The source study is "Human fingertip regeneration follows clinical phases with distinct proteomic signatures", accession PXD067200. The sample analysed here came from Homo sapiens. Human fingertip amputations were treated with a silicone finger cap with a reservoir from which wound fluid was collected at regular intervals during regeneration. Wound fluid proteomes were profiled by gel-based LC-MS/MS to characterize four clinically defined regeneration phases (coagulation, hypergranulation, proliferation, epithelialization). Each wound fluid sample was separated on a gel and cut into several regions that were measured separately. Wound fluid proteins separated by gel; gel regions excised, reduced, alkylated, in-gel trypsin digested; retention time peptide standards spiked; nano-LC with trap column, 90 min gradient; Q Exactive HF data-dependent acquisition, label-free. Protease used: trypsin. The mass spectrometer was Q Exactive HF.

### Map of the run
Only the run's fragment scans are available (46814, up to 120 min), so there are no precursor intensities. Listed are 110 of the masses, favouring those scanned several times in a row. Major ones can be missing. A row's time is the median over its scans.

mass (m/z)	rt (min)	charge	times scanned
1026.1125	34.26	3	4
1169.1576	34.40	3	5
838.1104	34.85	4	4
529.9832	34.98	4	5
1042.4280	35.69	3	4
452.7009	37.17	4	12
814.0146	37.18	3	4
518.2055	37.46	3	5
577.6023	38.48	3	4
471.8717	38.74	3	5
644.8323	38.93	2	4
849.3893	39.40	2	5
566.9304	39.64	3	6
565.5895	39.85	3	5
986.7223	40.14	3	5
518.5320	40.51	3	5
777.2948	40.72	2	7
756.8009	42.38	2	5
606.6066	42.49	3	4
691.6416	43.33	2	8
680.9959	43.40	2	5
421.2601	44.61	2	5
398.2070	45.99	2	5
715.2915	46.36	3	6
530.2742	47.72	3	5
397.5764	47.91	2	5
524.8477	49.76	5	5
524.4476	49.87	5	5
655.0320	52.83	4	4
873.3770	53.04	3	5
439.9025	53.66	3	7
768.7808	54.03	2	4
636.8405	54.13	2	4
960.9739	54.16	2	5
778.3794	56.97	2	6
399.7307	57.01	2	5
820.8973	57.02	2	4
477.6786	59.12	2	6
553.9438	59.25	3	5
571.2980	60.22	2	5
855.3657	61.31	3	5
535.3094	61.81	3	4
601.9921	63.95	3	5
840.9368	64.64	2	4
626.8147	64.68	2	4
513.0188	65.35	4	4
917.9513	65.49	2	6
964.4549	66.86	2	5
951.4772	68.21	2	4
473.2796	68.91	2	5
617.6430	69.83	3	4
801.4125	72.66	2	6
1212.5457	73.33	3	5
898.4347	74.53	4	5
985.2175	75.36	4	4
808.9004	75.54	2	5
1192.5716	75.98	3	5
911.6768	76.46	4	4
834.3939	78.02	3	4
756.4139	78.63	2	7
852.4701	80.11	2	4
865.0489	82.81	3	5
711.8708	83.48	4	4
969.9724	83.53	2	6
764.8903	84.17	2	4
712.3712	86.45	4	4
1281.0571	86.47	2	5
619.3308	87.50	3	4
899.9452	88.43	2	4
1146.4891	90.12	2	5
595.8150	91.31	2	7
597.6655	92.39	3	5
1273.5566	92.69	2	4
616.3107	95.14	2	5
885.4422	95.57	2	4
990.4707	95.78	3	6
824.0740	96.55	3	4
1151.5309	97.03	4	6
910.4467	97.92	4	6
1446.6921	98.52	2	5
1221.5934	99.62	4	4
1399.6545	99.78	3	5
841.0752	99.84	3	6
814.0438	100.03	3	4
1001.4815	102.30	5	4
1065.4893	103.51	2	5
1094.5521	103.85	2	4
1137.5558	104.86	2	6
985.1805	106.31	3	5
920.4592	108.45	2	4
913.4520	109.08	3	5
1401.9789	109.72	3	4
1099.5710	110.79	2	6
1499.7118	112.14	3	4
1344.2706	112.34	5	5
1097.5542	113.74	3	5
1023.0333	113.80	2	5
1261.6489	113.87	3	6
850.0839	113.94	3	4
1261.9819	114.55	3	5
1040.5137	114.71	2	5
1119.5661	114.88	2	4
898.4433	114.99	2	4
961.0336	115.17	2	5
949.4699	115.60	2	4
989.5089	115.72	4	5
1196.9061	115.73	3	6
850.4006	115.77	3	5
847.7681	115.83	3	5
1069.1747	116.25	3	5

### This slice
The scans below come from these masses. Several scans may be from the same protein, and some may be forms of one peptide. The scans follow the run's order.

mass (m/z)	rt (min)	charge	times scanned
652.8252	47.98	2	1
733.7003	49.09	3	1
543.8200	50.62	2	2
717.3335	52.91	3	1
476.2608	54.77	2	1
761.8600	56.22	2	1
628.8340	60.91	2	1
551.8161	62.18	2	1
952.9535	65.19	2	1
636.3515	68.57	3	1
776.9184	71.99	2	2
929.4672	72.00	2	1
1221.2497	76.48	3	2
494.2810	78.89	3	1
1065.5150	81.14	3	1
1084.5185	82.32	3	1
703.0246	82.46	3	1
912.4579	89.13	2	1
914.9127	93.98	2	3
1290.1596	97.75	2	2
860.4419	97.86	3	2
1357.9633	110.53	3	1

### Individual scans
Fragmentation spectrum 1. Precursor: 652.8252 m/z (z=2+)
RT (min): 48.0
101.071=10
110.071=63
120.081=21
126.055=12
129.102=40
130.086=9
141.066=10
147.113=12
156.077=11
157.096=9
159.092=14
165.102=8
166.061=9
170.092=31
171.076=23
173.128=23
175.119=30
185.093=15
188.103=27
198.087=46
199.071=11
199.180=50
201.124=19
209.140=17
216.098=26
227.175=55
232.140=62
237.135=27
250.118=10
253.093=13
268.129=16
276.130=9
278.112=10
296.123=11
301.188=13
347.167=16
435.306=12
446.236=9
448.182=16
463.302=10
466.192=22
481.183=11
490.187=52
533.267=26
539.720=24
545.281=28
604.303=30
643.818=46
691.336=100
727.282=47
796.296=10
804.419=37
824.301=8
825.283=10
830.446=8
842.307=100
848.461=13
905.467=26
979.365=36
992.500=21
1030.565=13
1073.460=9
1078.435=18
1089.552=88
Fragment annotation:
y1	175.12
y3	347.17
y4	446.24
y5	533.27
y6	604.30
y7	691.34
y8	804.42
y9	905.47
y10	992.50
y11	1089.55
y11 2+	545.28
b2	216.10
b2-H2O	198.09
b2-NH3	199.07
b3-NH3	296.12
a1	101.07
a2	188.10
precursor-H2O 2+	643.82
Proposed peptides: {"QSPSTLSASVGDR": "98%"}

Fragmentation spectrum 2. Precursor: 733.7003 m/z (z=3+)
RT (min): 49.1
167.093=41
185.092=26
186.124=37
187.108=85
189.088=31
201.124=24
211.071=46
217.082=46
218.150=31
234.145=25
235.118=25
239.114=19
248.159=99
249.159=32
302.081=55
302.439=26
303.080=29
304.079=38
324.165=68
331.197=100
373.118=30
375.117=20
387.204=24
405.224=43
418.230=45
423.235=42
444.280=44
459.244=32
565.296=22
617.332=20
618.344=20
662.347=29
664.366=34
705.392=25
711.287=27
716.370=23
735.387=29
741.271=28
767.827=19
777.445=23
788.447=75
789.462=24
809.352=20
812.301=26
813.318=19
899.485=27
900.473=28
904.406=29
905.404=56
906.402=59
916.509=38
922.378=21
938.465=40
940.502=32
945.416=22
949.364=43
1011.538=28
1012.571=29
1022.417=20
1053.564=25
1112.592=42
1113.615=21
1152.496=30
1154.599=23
Fragment annotation:
y2	248.16
y4	444.28
y6	618.34
y8	788.45
y9	916.51
y10	1053.56
y17 2+	938.47
b2	324.17
b3	423.24
y9-NH3	899.49
b3-H2O	405.22
Proposed peptides: {"HK(+58.01)VYAC(+57.02)EVTHQGLSSPVTK": "75%", "another sequence or form": "25%"}

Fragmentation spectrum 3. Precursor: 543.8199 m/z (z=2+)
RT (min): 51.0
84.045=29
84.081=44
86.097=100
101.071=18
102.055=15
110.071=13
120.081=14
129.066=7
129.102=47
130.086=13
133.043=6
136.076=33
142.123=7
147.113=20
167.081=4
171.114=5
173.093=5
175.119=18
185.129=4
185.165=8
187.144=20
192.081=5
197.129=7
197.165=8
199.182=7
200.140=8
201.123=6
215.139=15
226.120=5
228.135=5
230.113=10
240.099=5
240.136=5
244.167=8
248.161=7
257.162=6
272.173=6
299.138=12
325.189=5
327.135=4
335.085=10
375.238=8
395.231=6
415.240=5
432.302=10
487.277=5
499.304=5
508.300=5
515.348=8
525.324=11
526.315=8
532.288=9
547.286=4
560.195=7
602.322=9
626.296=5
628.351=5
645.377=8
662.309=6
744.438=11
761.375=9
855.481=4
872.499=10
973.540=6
Fragment annotation:
y1	147.11
y2	248.16
y3	395.23
y4	532.29
y5	645.38
y6	744.44
y7	872.50
y8	973.54
y8 2+	487.28
b2	215.14
y1-H2O	129.10
y1-NH3	130.09
y5-NH3	628.35
y7-NH3	855.48
b2-H2O	197.13
b3-H2O	325.19
a2	187.14
immonium Q-NH3	84.05
immonium K-NH3	84.08
immonium L/I	86.10
immonium Q	101.07
immonium H	110.07
immonium F	120.08
Proposed peptides: {"ITQVLHFTK": "99%"}

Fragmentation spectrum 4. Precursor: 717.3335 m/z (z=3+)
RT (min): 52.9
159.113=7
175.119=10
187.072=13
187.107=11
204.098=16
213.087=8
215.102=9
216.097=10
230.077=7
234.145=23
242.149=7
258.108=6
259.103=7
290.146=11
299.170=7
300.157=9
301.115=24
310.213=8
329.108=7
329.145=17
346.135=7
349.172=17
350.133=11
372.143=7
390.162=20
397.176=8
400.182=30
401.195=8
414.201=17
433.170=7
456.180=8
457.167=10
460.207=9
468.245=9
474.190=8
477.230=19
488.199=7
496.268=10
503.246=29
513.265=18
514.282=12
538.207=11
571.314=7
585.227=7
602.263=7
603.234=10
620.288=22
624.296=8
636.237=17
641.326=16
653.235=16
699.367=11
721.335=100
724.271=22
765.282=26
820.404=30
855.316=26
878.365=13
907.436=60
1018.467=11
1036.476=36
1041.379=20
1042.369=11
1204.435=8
Fragment annotation:
y2	234.15
y3	349.17
y4	477.23
y5	620.29
y6	721.34
y7	820.40
y8	907.44
y9	1036.48
b2	215.10
b3	329.15
b4	400.18
b5	513.27
b6	641.33
y4-NH3	460.21
y9-H2O	1018.47
b6-NH3	624.30
a2	187.11
internal QS	216.10
internal DN	230.08
internal LQ	242.15
internal QE	258.11
internal SGN	259.10
internal NAL	299.17
internal DNA	301.12
internal SGNS	346.14
internal DNAL	414.20
internal TE(+14.02)QD	488.20
Proposed peptides: {"VDNALQSGNSQESVTE(+14.02)QDSK": "90%"}

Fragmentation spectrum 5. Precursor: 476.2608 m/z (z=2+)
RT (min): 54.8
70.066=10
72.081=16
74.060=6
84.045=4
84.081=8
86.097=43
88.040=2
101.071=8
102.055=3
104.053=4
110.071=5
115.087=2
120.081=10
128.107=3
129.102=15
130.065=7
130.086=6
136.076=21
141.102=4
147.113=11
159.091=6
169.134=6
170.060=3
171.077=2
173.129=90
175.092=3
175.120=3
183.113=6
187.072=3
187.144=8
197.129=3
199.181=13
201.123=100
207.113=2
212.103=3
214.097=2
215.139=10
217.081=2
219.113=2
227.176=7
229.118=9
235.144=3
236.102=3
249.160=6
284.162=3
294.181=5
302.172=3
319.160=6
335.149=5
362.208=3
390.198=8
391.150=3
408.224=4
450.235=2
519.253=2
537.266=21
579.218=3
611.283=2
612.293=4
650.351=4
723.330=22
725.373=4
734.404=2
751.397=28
Fragment annotation:
y1	147.11
y3	450.24
y4	537.27
y5	650.35
y6	751.40
b2	201.12
b3	302.17
y1-H2O	129.10
y1-NH3	130.09
y4-H2O	519.25
b2-H2O	183.11
b3-H2O	284.16
a2	173.13
internal LT-CO	187.14
internal LT-H2O	197.13
internal LT	215.14
immonium T	74.06
immonium K-NH3	84.08
immonium L/I	86.10
immonium W	159.09
Proposed peptides: {"SLTISW(+15.99)TK": "50%", "STLISW(+15.99)TK": "20%", "another sequence or form": "30%"}

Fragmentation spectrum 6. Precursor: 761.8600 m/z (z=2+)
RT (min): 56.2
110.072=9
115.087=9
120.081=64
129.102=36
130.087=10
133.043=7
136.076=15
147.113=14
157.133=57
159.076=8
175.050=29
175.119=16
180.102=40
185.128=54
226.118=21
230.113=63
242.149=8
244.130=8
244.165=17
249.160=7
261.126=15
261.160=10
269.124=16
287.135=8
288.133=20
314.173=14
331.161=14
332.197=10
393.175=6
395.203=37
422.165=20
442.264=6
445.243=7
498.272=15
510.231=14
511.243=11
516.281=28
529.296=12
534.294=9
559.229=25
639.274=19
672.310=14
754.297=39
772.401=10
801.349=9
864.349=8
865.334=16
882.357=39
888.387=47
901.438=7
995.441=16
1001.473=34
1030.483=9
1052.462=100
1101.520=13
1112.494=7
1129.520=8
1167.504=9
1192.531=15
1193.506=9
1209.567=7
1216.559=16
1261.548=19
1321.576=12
Fragment annotation:
y1	175.12
y3	395.20
y4	510.23
y5	639.27
y6	754.30
y7	882.36
y8	995.44
y9	1052.46
b2	185.13
b3	314.17
y7-H2O	864.35
y7-NH3	865.33
y10-NH3	1192.53
y11-NH3	1321.58
a2	157.13
immonium Y	136.08
Proposed peptides: {"ALER(+0.98)GLQDEDGYR": "90%"}

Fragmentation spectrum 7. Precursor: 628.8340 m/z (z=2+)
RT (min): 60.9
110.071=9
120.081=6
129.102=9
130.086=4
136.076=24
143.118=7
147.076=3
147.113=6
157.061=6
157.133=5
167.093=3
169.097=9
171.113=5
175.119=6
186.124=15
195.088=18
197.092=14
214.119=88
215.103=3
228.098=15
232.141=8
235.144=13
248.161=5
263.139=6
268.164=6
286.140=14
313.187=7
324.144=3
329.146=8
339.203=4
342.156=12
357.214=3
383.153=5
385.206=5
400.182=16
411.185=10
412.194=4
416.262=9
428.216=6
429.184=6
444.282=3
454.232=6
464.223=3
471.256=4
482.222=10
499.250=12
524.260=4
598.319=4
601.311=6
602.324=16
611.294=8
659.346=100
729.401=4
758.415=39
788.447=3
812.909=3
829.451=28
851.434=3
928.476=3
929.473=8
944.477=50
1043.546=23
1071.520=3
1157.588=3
Fragment annotation:
y1	175.12
y2	232.14
y4	416.26
y6	602.32
y7	659.35
y8	758.42
y9	829.45
y10	944.48
y11	1043.55
y12	1157.59
b2	214.12
b3	313.19
b4	428.22
b5	499.25
b6	598.32
b2-NH3	197.09
b4-NH3	411.19
b5-NH3	482.22
a2	186.12
a5	471.26
internal AV-CO	143.12
internal AV	171.11
internal VD	215.10
internal VDA	286.14
internal NVD	329.15
internal VDAV	385.21
internal NVDA	400.18
Proposed peptides: {"VNVDAVGGEALGR": "99%"}

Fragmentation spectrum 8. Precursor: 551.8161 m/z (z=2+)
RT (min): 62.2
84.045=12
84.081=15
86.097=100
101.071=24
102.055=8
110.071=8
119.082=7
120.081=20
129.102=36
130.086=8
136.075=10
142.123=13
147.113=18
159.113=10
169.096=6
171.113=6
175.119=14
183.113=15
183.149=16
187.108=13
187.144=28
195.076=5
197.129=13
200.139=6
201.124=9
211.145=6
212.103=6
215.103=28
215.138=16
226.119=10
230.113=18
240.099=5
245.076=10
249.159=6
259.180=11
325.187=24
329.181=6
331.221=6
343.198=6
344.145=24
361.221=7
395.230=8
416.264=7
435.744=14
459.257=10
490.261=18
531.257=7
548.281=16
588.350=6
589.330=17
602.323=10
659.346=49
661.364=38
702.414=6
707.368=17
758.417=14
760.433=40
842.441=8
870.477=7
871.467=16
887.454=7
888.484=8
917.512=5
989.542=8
Relative to scan 3, the neutral mass is about 15.99 Da heavier. The peaks in common include that scan's b2, y1 and y3. Shifted by that mass: scan 3's y4 to 548.28, y5 to 661.36, y6 to 760.43, y7 to 888.48, y8 to 989.54.
Fragment annotation:
y1	147.11
y3	395.23
y4	548.28
y5	661.36
y6	760.43
y7	888.48
y8	989.54
b2	215.14
b3	343.20
y1-H2O	129.10
y1-NH3	130.09
y4-NH3	531.26
y7-H2O	870.48
y7-NH3	871.47
y7-H2O 2+	435.74
b2-H2O	197.13
b3-H2O	325.19
a2	187.14
internal TQ-H2O	212.10
internal TQ	230.11
internal TQV	329.18
immonium Q-NH3	84.05
immonium K-NH3	84.08
immonium L/I	86.10
immonium Q	101.07
immonium H	110.07
immonium F	120.08
Proposed peptides: {"ITQVLH(+15.99)FTK": "90%"}

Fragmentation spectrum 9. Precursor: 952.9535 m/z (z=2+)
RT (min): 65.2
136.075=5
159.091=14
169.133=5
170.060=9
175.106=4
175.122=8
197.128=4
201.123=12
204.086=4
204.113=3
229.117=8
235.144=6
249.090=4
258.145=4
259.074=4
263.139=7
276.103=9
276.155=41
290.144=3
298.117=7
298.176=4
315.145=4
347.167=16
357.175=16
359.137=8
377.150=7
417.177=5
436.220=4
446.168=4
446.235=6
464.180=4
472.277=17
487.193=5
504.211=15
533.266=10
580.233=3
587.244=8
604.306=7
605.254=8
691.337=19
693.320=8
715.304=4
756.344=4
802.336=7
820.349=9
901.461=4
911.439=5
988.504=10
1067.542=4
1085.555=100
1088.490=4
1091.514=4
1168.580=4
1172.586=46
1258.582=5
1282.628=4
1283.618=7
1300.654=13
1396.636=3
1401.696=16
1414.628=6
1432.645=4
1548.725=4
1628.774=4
Fragment annotation:
y1	175.12
y2	290.14
y3	347.17
y12	1172.59
y13	1300.65
y14	1401.70
y15	1548.73
b2	229.12
b3	357.18
b4	504.21
b5	605.25
y13-H2O	1282.63
y13-NH3	1283.62
b5-H2O	587.24
b6-H2O	715.30
a2	201.12
internal SLG	258.15
internal QM(+15.99)T-H2O	359.14
internal QM(+15.99)T	377.15
Proposed peptides: {"DIQM(+15.99)TQT(-18.01)PSSLSASLGDR": "10%", "DIQM(+15.99)TQTPSS(-18.01)LSASLGDR": "5%", "DIQM(+15.99)TQTPS(-18.01)SLSASLGDR": "5%", "DIQM(+15.99)TQTPSSLS(-18.01)ASLGDR": "5%", "another sequence or form": "75%"}

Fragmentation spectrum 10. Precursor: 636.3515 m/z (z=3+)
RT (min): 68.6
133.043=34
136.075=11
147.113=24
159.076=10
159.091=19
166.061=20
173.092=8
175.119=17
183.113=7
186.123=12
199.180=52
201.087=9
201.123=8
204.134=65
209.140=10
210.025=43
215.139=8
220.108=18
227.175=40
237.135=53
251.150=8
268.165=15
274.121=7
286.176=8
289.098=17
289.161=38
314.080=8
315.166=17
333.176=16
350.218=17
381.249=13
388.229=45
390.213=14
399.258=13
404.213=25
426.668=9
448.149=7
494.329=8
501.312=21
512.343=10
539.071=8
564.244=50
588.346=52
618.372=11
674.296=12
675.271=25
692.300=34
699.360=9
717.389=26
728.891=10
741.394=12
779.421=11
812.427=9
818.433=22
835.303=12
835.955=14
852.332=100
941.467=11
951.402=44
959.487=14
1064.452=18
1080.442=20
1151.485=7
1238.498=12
Fragment annotation:
y1	147.11
y2	204.13
y3	390.21
y13 2+	728.89
y14 2+	779.42
y15 2+	835.96
b2	237.14
b3	350.22
y2-H2O	186.12
a2	209.14
immonium W	159.09
Proposed peptides: {"VHLTPEE(+14.02)KTAVNALWGK": "15%", "VHLTPE(+14.02)EKTAVNALWGK": "15%", "another sequence or form": "70%"}

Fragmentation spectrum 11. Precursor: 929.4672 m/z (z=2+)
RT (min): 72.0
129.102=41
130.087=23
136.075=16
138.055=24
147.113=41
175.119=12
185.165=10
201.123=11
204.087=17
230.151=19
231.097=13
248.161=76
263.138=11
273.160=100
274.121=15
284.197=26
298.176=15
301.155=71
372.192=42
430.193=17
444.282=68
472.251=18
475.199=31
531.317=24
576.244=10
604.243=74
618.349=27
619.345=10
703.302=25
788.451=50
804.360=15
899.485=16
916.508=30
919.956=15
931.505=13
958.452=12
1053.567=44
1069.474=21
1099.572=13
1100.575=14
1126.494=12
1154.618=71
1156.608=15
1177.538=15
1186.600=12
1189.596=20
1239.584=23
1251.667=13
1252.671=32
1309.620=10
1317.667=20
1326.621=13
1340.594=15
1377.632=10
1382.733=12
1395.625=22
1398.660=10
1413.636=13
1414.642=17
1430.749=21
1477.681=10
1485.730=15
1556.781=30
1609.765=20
Fragment annotation:
y1	147.11
y2	248.16
y4	444.28
y5	531.32
y6	618.35
y8	788.45
y9	916.51
y10	1053.57
y11	1154.62
b2	263.14
b13	1414.64
y1-H2O	129.10
y1-NH3	130.09
y2-H2O	230.15
y9-NH3	899.49
internal PVT	298.18
immonium Y	136.08
Proposed peptides: {"VYAC(+57.02)E(-18.01)VTHQGLSSPVTK": "65%", "another sequence or form": "35%"}

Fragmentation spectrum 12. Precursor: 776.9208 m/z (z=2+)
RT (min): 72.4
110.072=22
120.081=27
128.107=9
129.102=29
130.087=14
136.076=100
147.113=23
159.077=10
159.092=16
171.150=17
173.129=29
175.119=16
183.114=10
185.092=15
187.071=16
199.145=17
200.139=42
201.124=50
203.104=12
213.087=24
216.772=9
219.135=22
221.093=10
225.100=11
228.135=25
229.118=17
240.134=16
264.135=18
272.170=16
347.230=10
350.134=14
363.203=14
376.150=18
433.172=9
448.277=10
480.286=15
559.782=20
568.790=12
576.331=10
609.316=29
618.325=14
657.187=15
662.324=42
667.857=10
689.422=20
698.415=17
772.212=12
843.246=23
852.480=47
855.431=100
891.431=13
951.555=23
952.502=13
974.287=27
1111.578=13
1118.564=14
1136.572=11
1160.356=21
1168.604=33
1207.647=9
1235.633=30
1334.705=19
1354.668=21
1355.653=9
Fragment annotation:
y2	219.14
y7	698.42
b2	228.14
b7	855.43
b8	952.50
b10	1136.57
b10 2+	568.79
b11	1235.63
b11 2+	618.33
b12	1334.71
b12 2+	667.86
y2-H2O	201.12
b10-H2O	1118.56
b10-H2O 2+	559.78
b11-H2O 2+	609.32
a2	200.14
a11	1207.65
internal PPSVV	480.29
Proposed peptides: {"NILDRQDPPSVVVT": "75%", "another sequence or form": "25%"}

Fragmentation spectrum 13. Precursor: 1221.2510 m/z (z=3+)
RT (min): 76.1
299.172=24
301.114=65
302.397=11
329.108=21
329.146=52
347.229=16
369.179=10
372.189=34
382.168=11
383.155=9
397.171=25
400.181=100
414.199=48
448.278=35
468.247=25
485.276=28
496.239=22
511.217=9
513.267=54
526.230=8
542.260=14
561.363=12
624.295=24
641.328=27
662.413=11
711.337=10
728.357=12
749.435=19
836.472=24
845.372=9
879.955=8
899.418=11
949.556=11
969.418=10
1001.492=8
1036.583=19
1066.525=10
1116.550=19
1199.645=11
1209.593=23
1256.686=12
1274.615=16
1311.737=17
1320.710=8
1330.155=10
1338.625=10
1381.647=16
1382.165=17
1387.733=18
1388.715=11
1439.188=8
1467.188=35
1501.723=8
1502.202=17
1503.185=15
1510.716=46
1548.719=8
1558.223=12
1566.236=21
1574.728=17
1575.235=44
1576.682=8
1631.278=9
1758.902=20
Fragment annotation: nothing assigned
Proposed peptides: unknown

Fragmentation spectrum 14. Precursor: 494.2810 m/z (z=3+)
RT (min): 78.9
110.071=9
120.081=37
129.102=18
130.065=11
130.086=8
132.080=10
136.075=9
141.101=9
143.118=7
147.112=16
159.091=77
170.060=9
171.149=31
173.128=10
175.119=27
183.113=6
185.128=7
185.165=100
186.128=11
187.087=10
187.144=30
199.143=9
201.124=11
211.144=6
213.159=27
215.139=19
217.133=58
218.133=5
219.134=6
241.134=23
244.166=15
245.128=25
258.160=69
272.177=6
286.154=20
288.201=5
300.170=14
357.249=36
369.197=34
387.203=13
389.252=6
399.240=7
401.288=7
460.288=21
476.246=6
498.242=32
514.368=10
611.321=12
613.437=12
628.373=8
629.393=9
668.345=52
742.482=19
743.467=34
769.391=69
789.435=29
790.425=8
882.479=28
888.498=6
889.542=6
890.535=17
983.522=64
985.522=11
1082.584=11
Fragment annotation:
y1	175.12
y3	369.20
y4	498.24
y5	611.32
y6	668.35
y7	769.39
y8	882.48
y9	983.52
y10	1082.58
b2	213.16
b3	399.24
a2	185.17
internal VT-CO	173.13
internal VT-H2O	183.11
internal TL-CO	187.14
internal VT	201.12
internal TL	215.14
internal WV-CO	258.16
internal LW-CO	272.18
internal WV	286.15
internal LW	300.17
internal WVT	387.20
immonium H	110.07
immonium W	159.09
Proposed peptides: {"VLWVTLTGIEGHR": "99%"}

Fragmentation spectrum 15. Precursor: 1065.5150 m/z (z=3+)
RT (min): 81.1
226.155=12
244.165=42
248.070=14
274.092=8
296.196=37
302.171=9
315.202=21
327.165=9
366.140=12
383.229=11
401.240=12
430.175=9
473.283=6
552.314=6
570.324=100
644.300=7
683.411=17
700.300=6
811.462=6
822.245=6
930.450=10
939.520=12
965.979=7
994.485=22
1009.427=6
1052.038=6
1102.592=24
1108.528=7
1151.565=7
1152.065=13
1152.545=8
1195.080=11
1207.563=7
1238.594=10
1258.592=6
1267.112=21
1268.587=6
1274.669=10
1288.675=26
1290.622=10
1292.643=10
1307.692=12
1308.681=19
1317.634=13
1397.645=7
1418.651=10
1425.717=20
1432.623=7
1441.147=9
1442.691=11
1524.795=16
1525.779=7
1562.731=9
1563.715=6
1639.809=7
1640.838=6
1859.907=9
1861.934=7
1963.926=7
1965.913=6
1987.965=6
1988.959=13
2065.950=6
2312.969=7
Fragment annotation:
y2	244.17
y3	315.20
y6	570.32
y7	683.41
y8	811.46
y9	939.52
y10	1102.59
y11	1288.68
y12	1425.72
y13	1524.80
y14	1639.81
y16	1859.91
y16 2+	930.45
y17 2+	965.98
y18	1987.97
y18 2+	994.49
y21 2+	1151.57
y22 2+	1195.08
y23 2+	1238.59
y24 2+	1267.11
y25 2+	1317.63
y26 2+	1397.65
y27 2+	1441.15
b4	401.24
b12	1207.56
y2-H2O	226.16
y6-H2O	552.31
y24-NH3 2+	1258.59
b3-H2O	296.20
b4-H2O	383.23
b6-H2O	644.30
internal SC(+57.02)	248.07
internal TIS	302.17
internal PGTA	327.17
y21 2+ isotope	1152.07
y18 isotope	1988.96
Proposed peptides: {"VTISC(+57.02)TGSSSNIGAGYDVHWYQQLPGTAPK": "99%"}

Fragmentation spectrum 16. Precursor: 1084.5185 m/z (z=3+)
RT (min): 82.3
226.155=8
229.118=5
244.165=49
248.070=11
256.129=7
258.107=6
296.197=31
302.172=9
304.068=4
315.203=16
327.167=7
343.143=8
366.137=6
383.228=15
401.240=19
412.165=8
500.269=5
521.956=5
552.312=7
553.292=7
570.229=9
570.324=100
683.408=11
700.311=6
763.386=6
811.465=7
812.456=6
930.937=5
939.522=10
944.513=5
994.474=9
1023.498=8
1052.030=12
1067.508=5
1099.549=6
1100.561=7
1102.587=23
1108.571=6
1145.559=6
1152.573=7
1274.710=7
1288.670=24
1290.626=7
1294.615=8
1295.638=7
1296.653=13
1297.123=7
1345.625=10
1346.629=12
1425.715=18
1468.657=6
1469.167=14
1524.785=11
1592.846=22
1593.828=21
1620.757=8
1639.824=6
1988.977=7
Fragment annotation: nothing assigned
Proposed peptides: no confident match

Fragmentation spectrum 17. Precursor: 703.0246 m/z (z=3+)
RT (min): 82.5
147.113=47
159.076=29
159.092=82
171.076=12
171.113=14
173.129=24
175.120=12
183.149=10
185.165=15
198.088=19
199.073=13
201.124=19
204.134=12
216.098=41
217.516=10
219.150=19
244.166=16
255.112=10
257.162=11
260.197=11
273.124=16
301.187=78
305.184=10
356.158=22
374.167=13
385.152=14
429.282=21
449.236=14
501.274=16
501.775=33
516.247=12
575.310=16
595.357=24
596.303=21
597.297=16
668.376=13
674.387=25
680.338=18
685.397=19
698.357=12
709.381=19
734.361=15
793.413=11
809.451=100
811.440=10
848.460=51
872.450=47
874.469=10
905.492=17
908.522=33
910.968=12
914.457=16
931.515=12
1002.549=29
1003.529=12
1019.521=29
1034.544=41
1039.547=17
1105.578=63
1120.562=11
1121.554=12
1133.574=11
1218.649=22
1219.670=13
Fragment annotation:
y1	147.11
y2	204.13
y3	301.19
y4	429.28
y6	685.40
y7	848.46
y8	1034.54
y9	1105.58
y15 2+	910.97
b2	159.08
b4	374.17
y6-NH3	668.38
b4-H2O	356.16
internal IN(+0.98)TW	516.25
immonium W	159.09
Proposed peptides: {"ASQSIN(+0.98)TWLAWYQQKPGK": "95%"}

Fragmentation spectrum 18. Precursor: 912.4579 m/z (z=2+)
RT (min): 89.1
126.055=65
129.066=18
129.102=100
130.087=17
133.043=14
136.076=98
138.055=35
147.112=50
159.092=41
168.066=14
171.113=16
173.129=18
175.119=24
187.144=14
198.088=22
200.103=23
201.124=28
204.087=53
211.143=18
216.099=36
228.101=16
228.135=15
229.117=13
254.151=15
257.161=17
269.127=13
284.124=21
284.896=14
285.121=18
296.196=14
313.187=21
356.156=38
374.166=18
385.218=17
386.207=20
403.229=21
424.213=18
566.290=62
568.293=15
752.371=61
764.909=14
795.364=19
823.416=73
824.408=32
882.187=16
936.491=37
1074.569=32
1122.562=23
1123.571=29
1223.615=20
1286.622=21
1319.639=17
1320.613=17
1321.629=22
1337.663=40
Fragment annotation:
y1	147.11
y3	403.23
y4	566.29
y5	752.37
y7	936.49
y8	1122.56
y9	1223.62
y10	1337.66
b4	374.17
y1-H2O	129.10
y1-NH3	130.09
y2-H2O	257.16
y3-H2O	385.22
y10-H2O	1319.64
y13-H2O 2+	824.41
b3-H2O	269.13
b4-H2O	356.16
internal SI-CO	173.13
internal SQ-H2O	198.09
internal SI	201.12
internal SQ	216.10
internal IN	228.14
immonium Y	136.08
immonium W	159.09
y8 isotope	1123.57
Proposed peptides: {"ASQSINTWLAWYQQK": "99%"}

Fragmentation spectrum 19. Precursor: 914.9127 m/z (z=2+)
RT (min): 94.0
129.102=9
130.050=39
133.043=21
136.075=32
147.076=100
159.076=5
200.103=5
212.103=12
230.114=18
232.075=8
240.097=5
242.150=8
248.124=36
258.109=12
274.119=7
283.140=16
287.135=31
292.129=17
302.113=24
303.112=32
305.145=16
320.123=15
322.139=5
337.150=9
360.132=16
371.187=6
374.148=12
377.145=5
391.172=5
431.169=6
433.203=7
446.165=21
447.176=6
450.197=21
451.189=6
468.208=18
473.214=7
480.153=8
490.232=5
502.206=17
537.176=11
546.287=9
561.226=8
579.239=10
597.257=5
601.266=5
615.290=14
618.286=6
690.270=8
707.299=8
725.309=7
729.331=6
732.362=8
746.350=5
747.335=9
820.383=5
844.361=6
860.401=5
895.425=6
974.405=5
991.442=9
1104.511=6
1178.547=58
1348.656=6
Fragment annotation:
y1	147.08
y2	248.12
y3	305.15
y4	468.21
y6	725.31
b3	303.11
b4	374.15
b5	502.21
b6	615.29
b7	729.33
b8	844.36
b10	1104.51
y1-NH3	130.05
y2-H2O	230.11
y3-H2O	287.14
y4-H2O	450.20
y5-H2O	579.24
y6-H2O	707.30
y7-H2O	820.38
b9-NH3	974.41
internal GT	159.08
internal AQ	200.10
internal AC(+57.02)	232.08
internal QE-H2O	240.10
internal QL	242.15
internal QE	258.11
internal YGT	322.14
internal C(+57.02)AQ	360.13
internal NDF	377.15
internal AC(+57.02)AQ	431.17
internal C(+57.02)AQL	473.21
internal LNDF	490.23
immonium C(cam)	133.04
immonium Y	136.08
Proposed peptides: {"AAC(+57.02)AQLNDFLQEYGTQ": "99%"}

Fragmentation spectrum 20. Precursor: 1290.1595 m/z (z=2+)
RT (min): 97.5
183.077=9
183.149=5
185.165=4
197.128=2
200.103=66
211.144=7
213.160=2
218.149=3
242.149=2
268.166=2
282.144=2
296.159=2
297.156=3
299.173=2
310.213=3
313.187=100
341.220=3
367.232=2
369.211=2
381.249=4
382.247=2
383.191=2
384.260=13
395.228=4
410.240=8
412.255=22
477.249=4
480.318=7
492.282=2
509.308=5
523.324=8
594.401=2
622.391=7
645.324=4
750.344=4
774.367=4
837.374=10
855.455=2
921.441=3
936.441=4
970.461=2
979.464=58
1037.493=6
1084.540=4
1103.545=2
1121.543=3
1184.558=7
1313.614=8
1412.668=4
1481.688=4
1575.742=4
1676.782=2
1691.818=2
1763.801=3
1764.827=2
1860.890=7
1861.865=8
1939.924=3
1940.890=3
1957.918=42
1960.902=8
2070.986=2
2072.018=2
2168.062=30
Fragment annotation:
y2	218.15
y4	477.25
y7	750.34
y8	837.37
y9	936.44
y10	1037.49
y11	1184.56
y12	1313.61
y13	1412.67
y14	1575.74
y15	1676.78
y16	1763.80
y18	1957.92
y18 2+	979.46
y19	2070.99
y20	2168.06
y20 2+	1084.54
b2	200.10
b3	313.19
b4	412.26
b5	509.31
b6	622.39
y18-H2O	1939.92
y18-NH3	1940.89
y18-H2O 2+	970.46
b2-NH3	183.08
b3-NH3	296.16
b4-NH3	395.23
b5-NH3	492.28
a4	384.26
internal PL-CO	183.15
internal LV-CO	185.17
internal VP	197.13
internal PL	211.14
internal LV	213.16
internal QL	242.15
internal PPS	282.14
internal LVP	310.21
internal QLV	341.22
internal PPST	383.19
internal PPSTYV	645.32
Proposed peptides: {"AQLVPLPPSTYVEFTVSGTDC(+57.02)VAK": "99%"}

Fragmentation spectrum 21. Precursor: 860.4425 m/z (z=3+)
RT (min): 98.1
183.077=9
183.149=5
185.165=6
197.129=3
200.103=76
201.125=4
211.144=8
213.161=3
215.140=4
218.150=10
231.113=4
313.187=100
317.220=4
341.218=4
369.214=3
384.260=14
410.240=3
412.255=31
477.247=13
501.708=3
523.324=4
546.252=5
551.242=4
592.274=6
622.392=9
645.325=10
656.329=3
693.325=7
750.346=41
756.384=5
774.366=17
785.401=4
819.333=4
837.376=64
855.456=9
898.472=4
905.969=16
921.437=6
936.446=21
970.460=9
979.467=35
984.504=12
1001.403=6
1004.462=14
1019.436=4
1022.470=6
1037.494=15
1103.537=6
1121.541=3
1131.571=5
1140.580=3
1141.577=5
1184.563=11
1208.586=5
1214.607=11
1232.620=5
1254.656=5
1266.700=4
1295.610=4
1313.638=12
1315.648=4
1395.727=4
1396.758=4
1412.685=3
The same neutral mass as scan 20, in a different charge state. Shared peaks include scan 20's y4, y7, y8, y9, y10, y11, y13 and y18 2+.
Fragment annotation:
y2	218.15
y3	317.22
y4	477.25
y5	592.27
y6	693.33
y7	750.35
y8	837.38
y9	936.45
y10	1037.49
y11	1184.56
y13	1412.69
y18 2+	979.47
y21 3+	756.38
b2	200.10
b3	313.19
b4	412.26
b6	622.39
b12	1266.70
y2-NH3	201.13
y18-H2O 2+	970.46
b2-NH3	183.08
a4	384.26
internal PL-CO	183.15
internal LV-CO	185.17
internal VP	197.13
internal PL	211.14
internal LV	213.16
internal QLV	341.22
internal PPSTYV	645.33
Proposed peptides: {"AQLVPLPPSTYVEFTVSGTDC(+57.02)VAK": "99%"}

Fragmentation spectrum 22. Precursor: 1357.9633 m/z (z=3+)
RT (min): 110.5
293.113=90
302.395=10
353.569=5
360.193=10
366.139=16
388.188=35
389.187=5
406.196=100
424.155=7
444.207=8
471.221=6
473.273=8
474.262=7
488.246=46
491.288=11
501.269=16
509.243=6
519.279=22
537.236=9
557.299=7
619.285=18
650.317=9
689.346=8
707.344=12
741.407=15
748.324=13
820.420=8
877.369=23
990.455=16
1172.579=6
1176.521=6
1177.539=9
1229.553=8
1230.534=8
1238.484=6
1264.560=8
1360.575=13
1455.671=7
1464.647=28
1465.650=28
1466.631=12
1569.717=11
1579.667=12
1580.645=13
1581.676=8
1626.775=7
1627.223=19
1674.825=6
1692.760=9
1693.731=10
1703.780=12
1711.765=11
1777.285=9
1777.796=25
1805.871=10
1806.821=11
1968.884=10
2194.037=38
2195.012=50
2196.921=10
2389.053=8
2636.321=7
Fragment annotation:
y4	488.25
y5	619.29
y6	748.32
y7	877.37
y8	990.46
y9	1176.52
y12	1464.65
y13	1579.67
y14	1692.76
y15	1805.87
y16	1968.88
y18	2194.04
y30 2+	1711.77
y31 2+	1777.29
b2	293.11
b3	406.20
b4	519.28
b5	650.32
b6	707.34
b7	820.42
y4-NH3	471.22
y11-NH3	1360.58
b3-H2O	388.19
b4-H2O	501.27
b6-H2O	689.35
a4	491.29
y12 isotope	1465.65
y31 2+ isotope	1777.80
Proposed peptides: {"EYLIMGLDGATYDLEGHPQYLLDSNSWIEEMPSER": "99%"}

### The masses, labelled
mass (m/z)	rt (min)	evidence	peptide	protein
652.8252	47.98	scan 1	QSPSTLSASVGDR	Immunoglobulin kappa light chain (P0DOX7) (or a close relative)
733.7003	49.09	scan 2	HK(+58.01)VYAC(+57.02)EVTHQGLSSPVTK (uncertain)	Immunoglobulin kappa light chain (P0DOX7) (or a close relative), if the peptide is right
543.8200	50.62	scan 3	ITQVLHFTK	C4A (or a close relative)
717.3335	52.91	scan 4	VDNALQSGNSQESVTE(+14.02)QDSK	Immunoglobulin kappa light chain (P0DOX7) (or a close relative)
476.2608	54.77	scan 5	SLTISW(+15.99)TK (uncertain)	-
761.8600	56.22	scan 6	ALER(+0.98)GLQDEDGYR	C4A (or a close relative)
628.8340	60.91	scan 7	VNVDAVGGEALGR	HBD (or a close relative)
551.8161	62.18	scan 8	ITQVLH(+15.99)FTK	C4A (or a close relative)
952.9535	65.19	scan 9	DIQM(+15.99)TQT(-18.01)PSSLSASLGDR (only a guess)	-
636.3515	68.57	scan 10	VHLTPEE(+14.02)KTAVNALWGK (only a guess)	HBD (or a close relative), if the peptide is right
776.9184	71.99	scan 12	NILDRQDPPSVVVT (uncertain)	AZGP1, if the peptide is right
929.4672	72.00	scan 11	VYAC(+57.02)E(-18.01)VTHQGLSSPVTK (uncertain)	Immunoglobulin kappa light chain (P0DOX7) (or a close relative), if the peptide is right
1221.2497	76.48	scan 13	unknown	-
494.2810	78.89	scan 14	VLWVTLTGIEGHR	HK3
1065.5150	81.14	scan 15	VTISC(+57.02)TGSSSNIGAGYDVHWYQQLPGTAPK	IGLV1-40
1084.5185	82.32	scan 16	unknown	-
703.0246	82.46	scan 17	ASQSIN(+0.98)TWLAWYQQKPGK	Immunoglobulin kappa light chain (P0DOX7)
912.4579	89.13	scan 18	ASQSINTWLAWYQQK	Immunoglobulin kappa light chain (P0DOX7)
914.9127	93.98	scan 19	AAC(+57.02)AQLNDFLQEYGTQ	C4A (or a close relative)
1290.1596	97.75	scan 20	AQLVPLPPSTYVEFTVSGTDC(+57.02)VAK	AHSG
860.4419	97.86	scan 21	AQLVPLPPSTYVEFTVSGTDC(+57.02)VAK	AHSG
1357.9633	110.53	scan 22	EYLIMGLDGATYDLEGHPQYLLDSNSWIEEMPSER	C4A (or a close relative)

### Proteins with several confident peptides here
- Scans 1, 4, 17 and 18: 4 peptides of Immunoglobulin kappa light chain (P0DOX7). These scans cover residues 6-18, 25-42 and 150-169 of its 214 residues. 2 of the peptides could also come from a close relative. Scans 2 and 11 may belong here too.
- Scans 3, 6, 8, 19 and 22: 4 peptides of Complement C4-A (C4A, P0C0L4). These scans cover residues 1601-1613, 1647-1655, 1682-1716 and 1725-1740 of its 1744 residues. Each could also come from a close relative.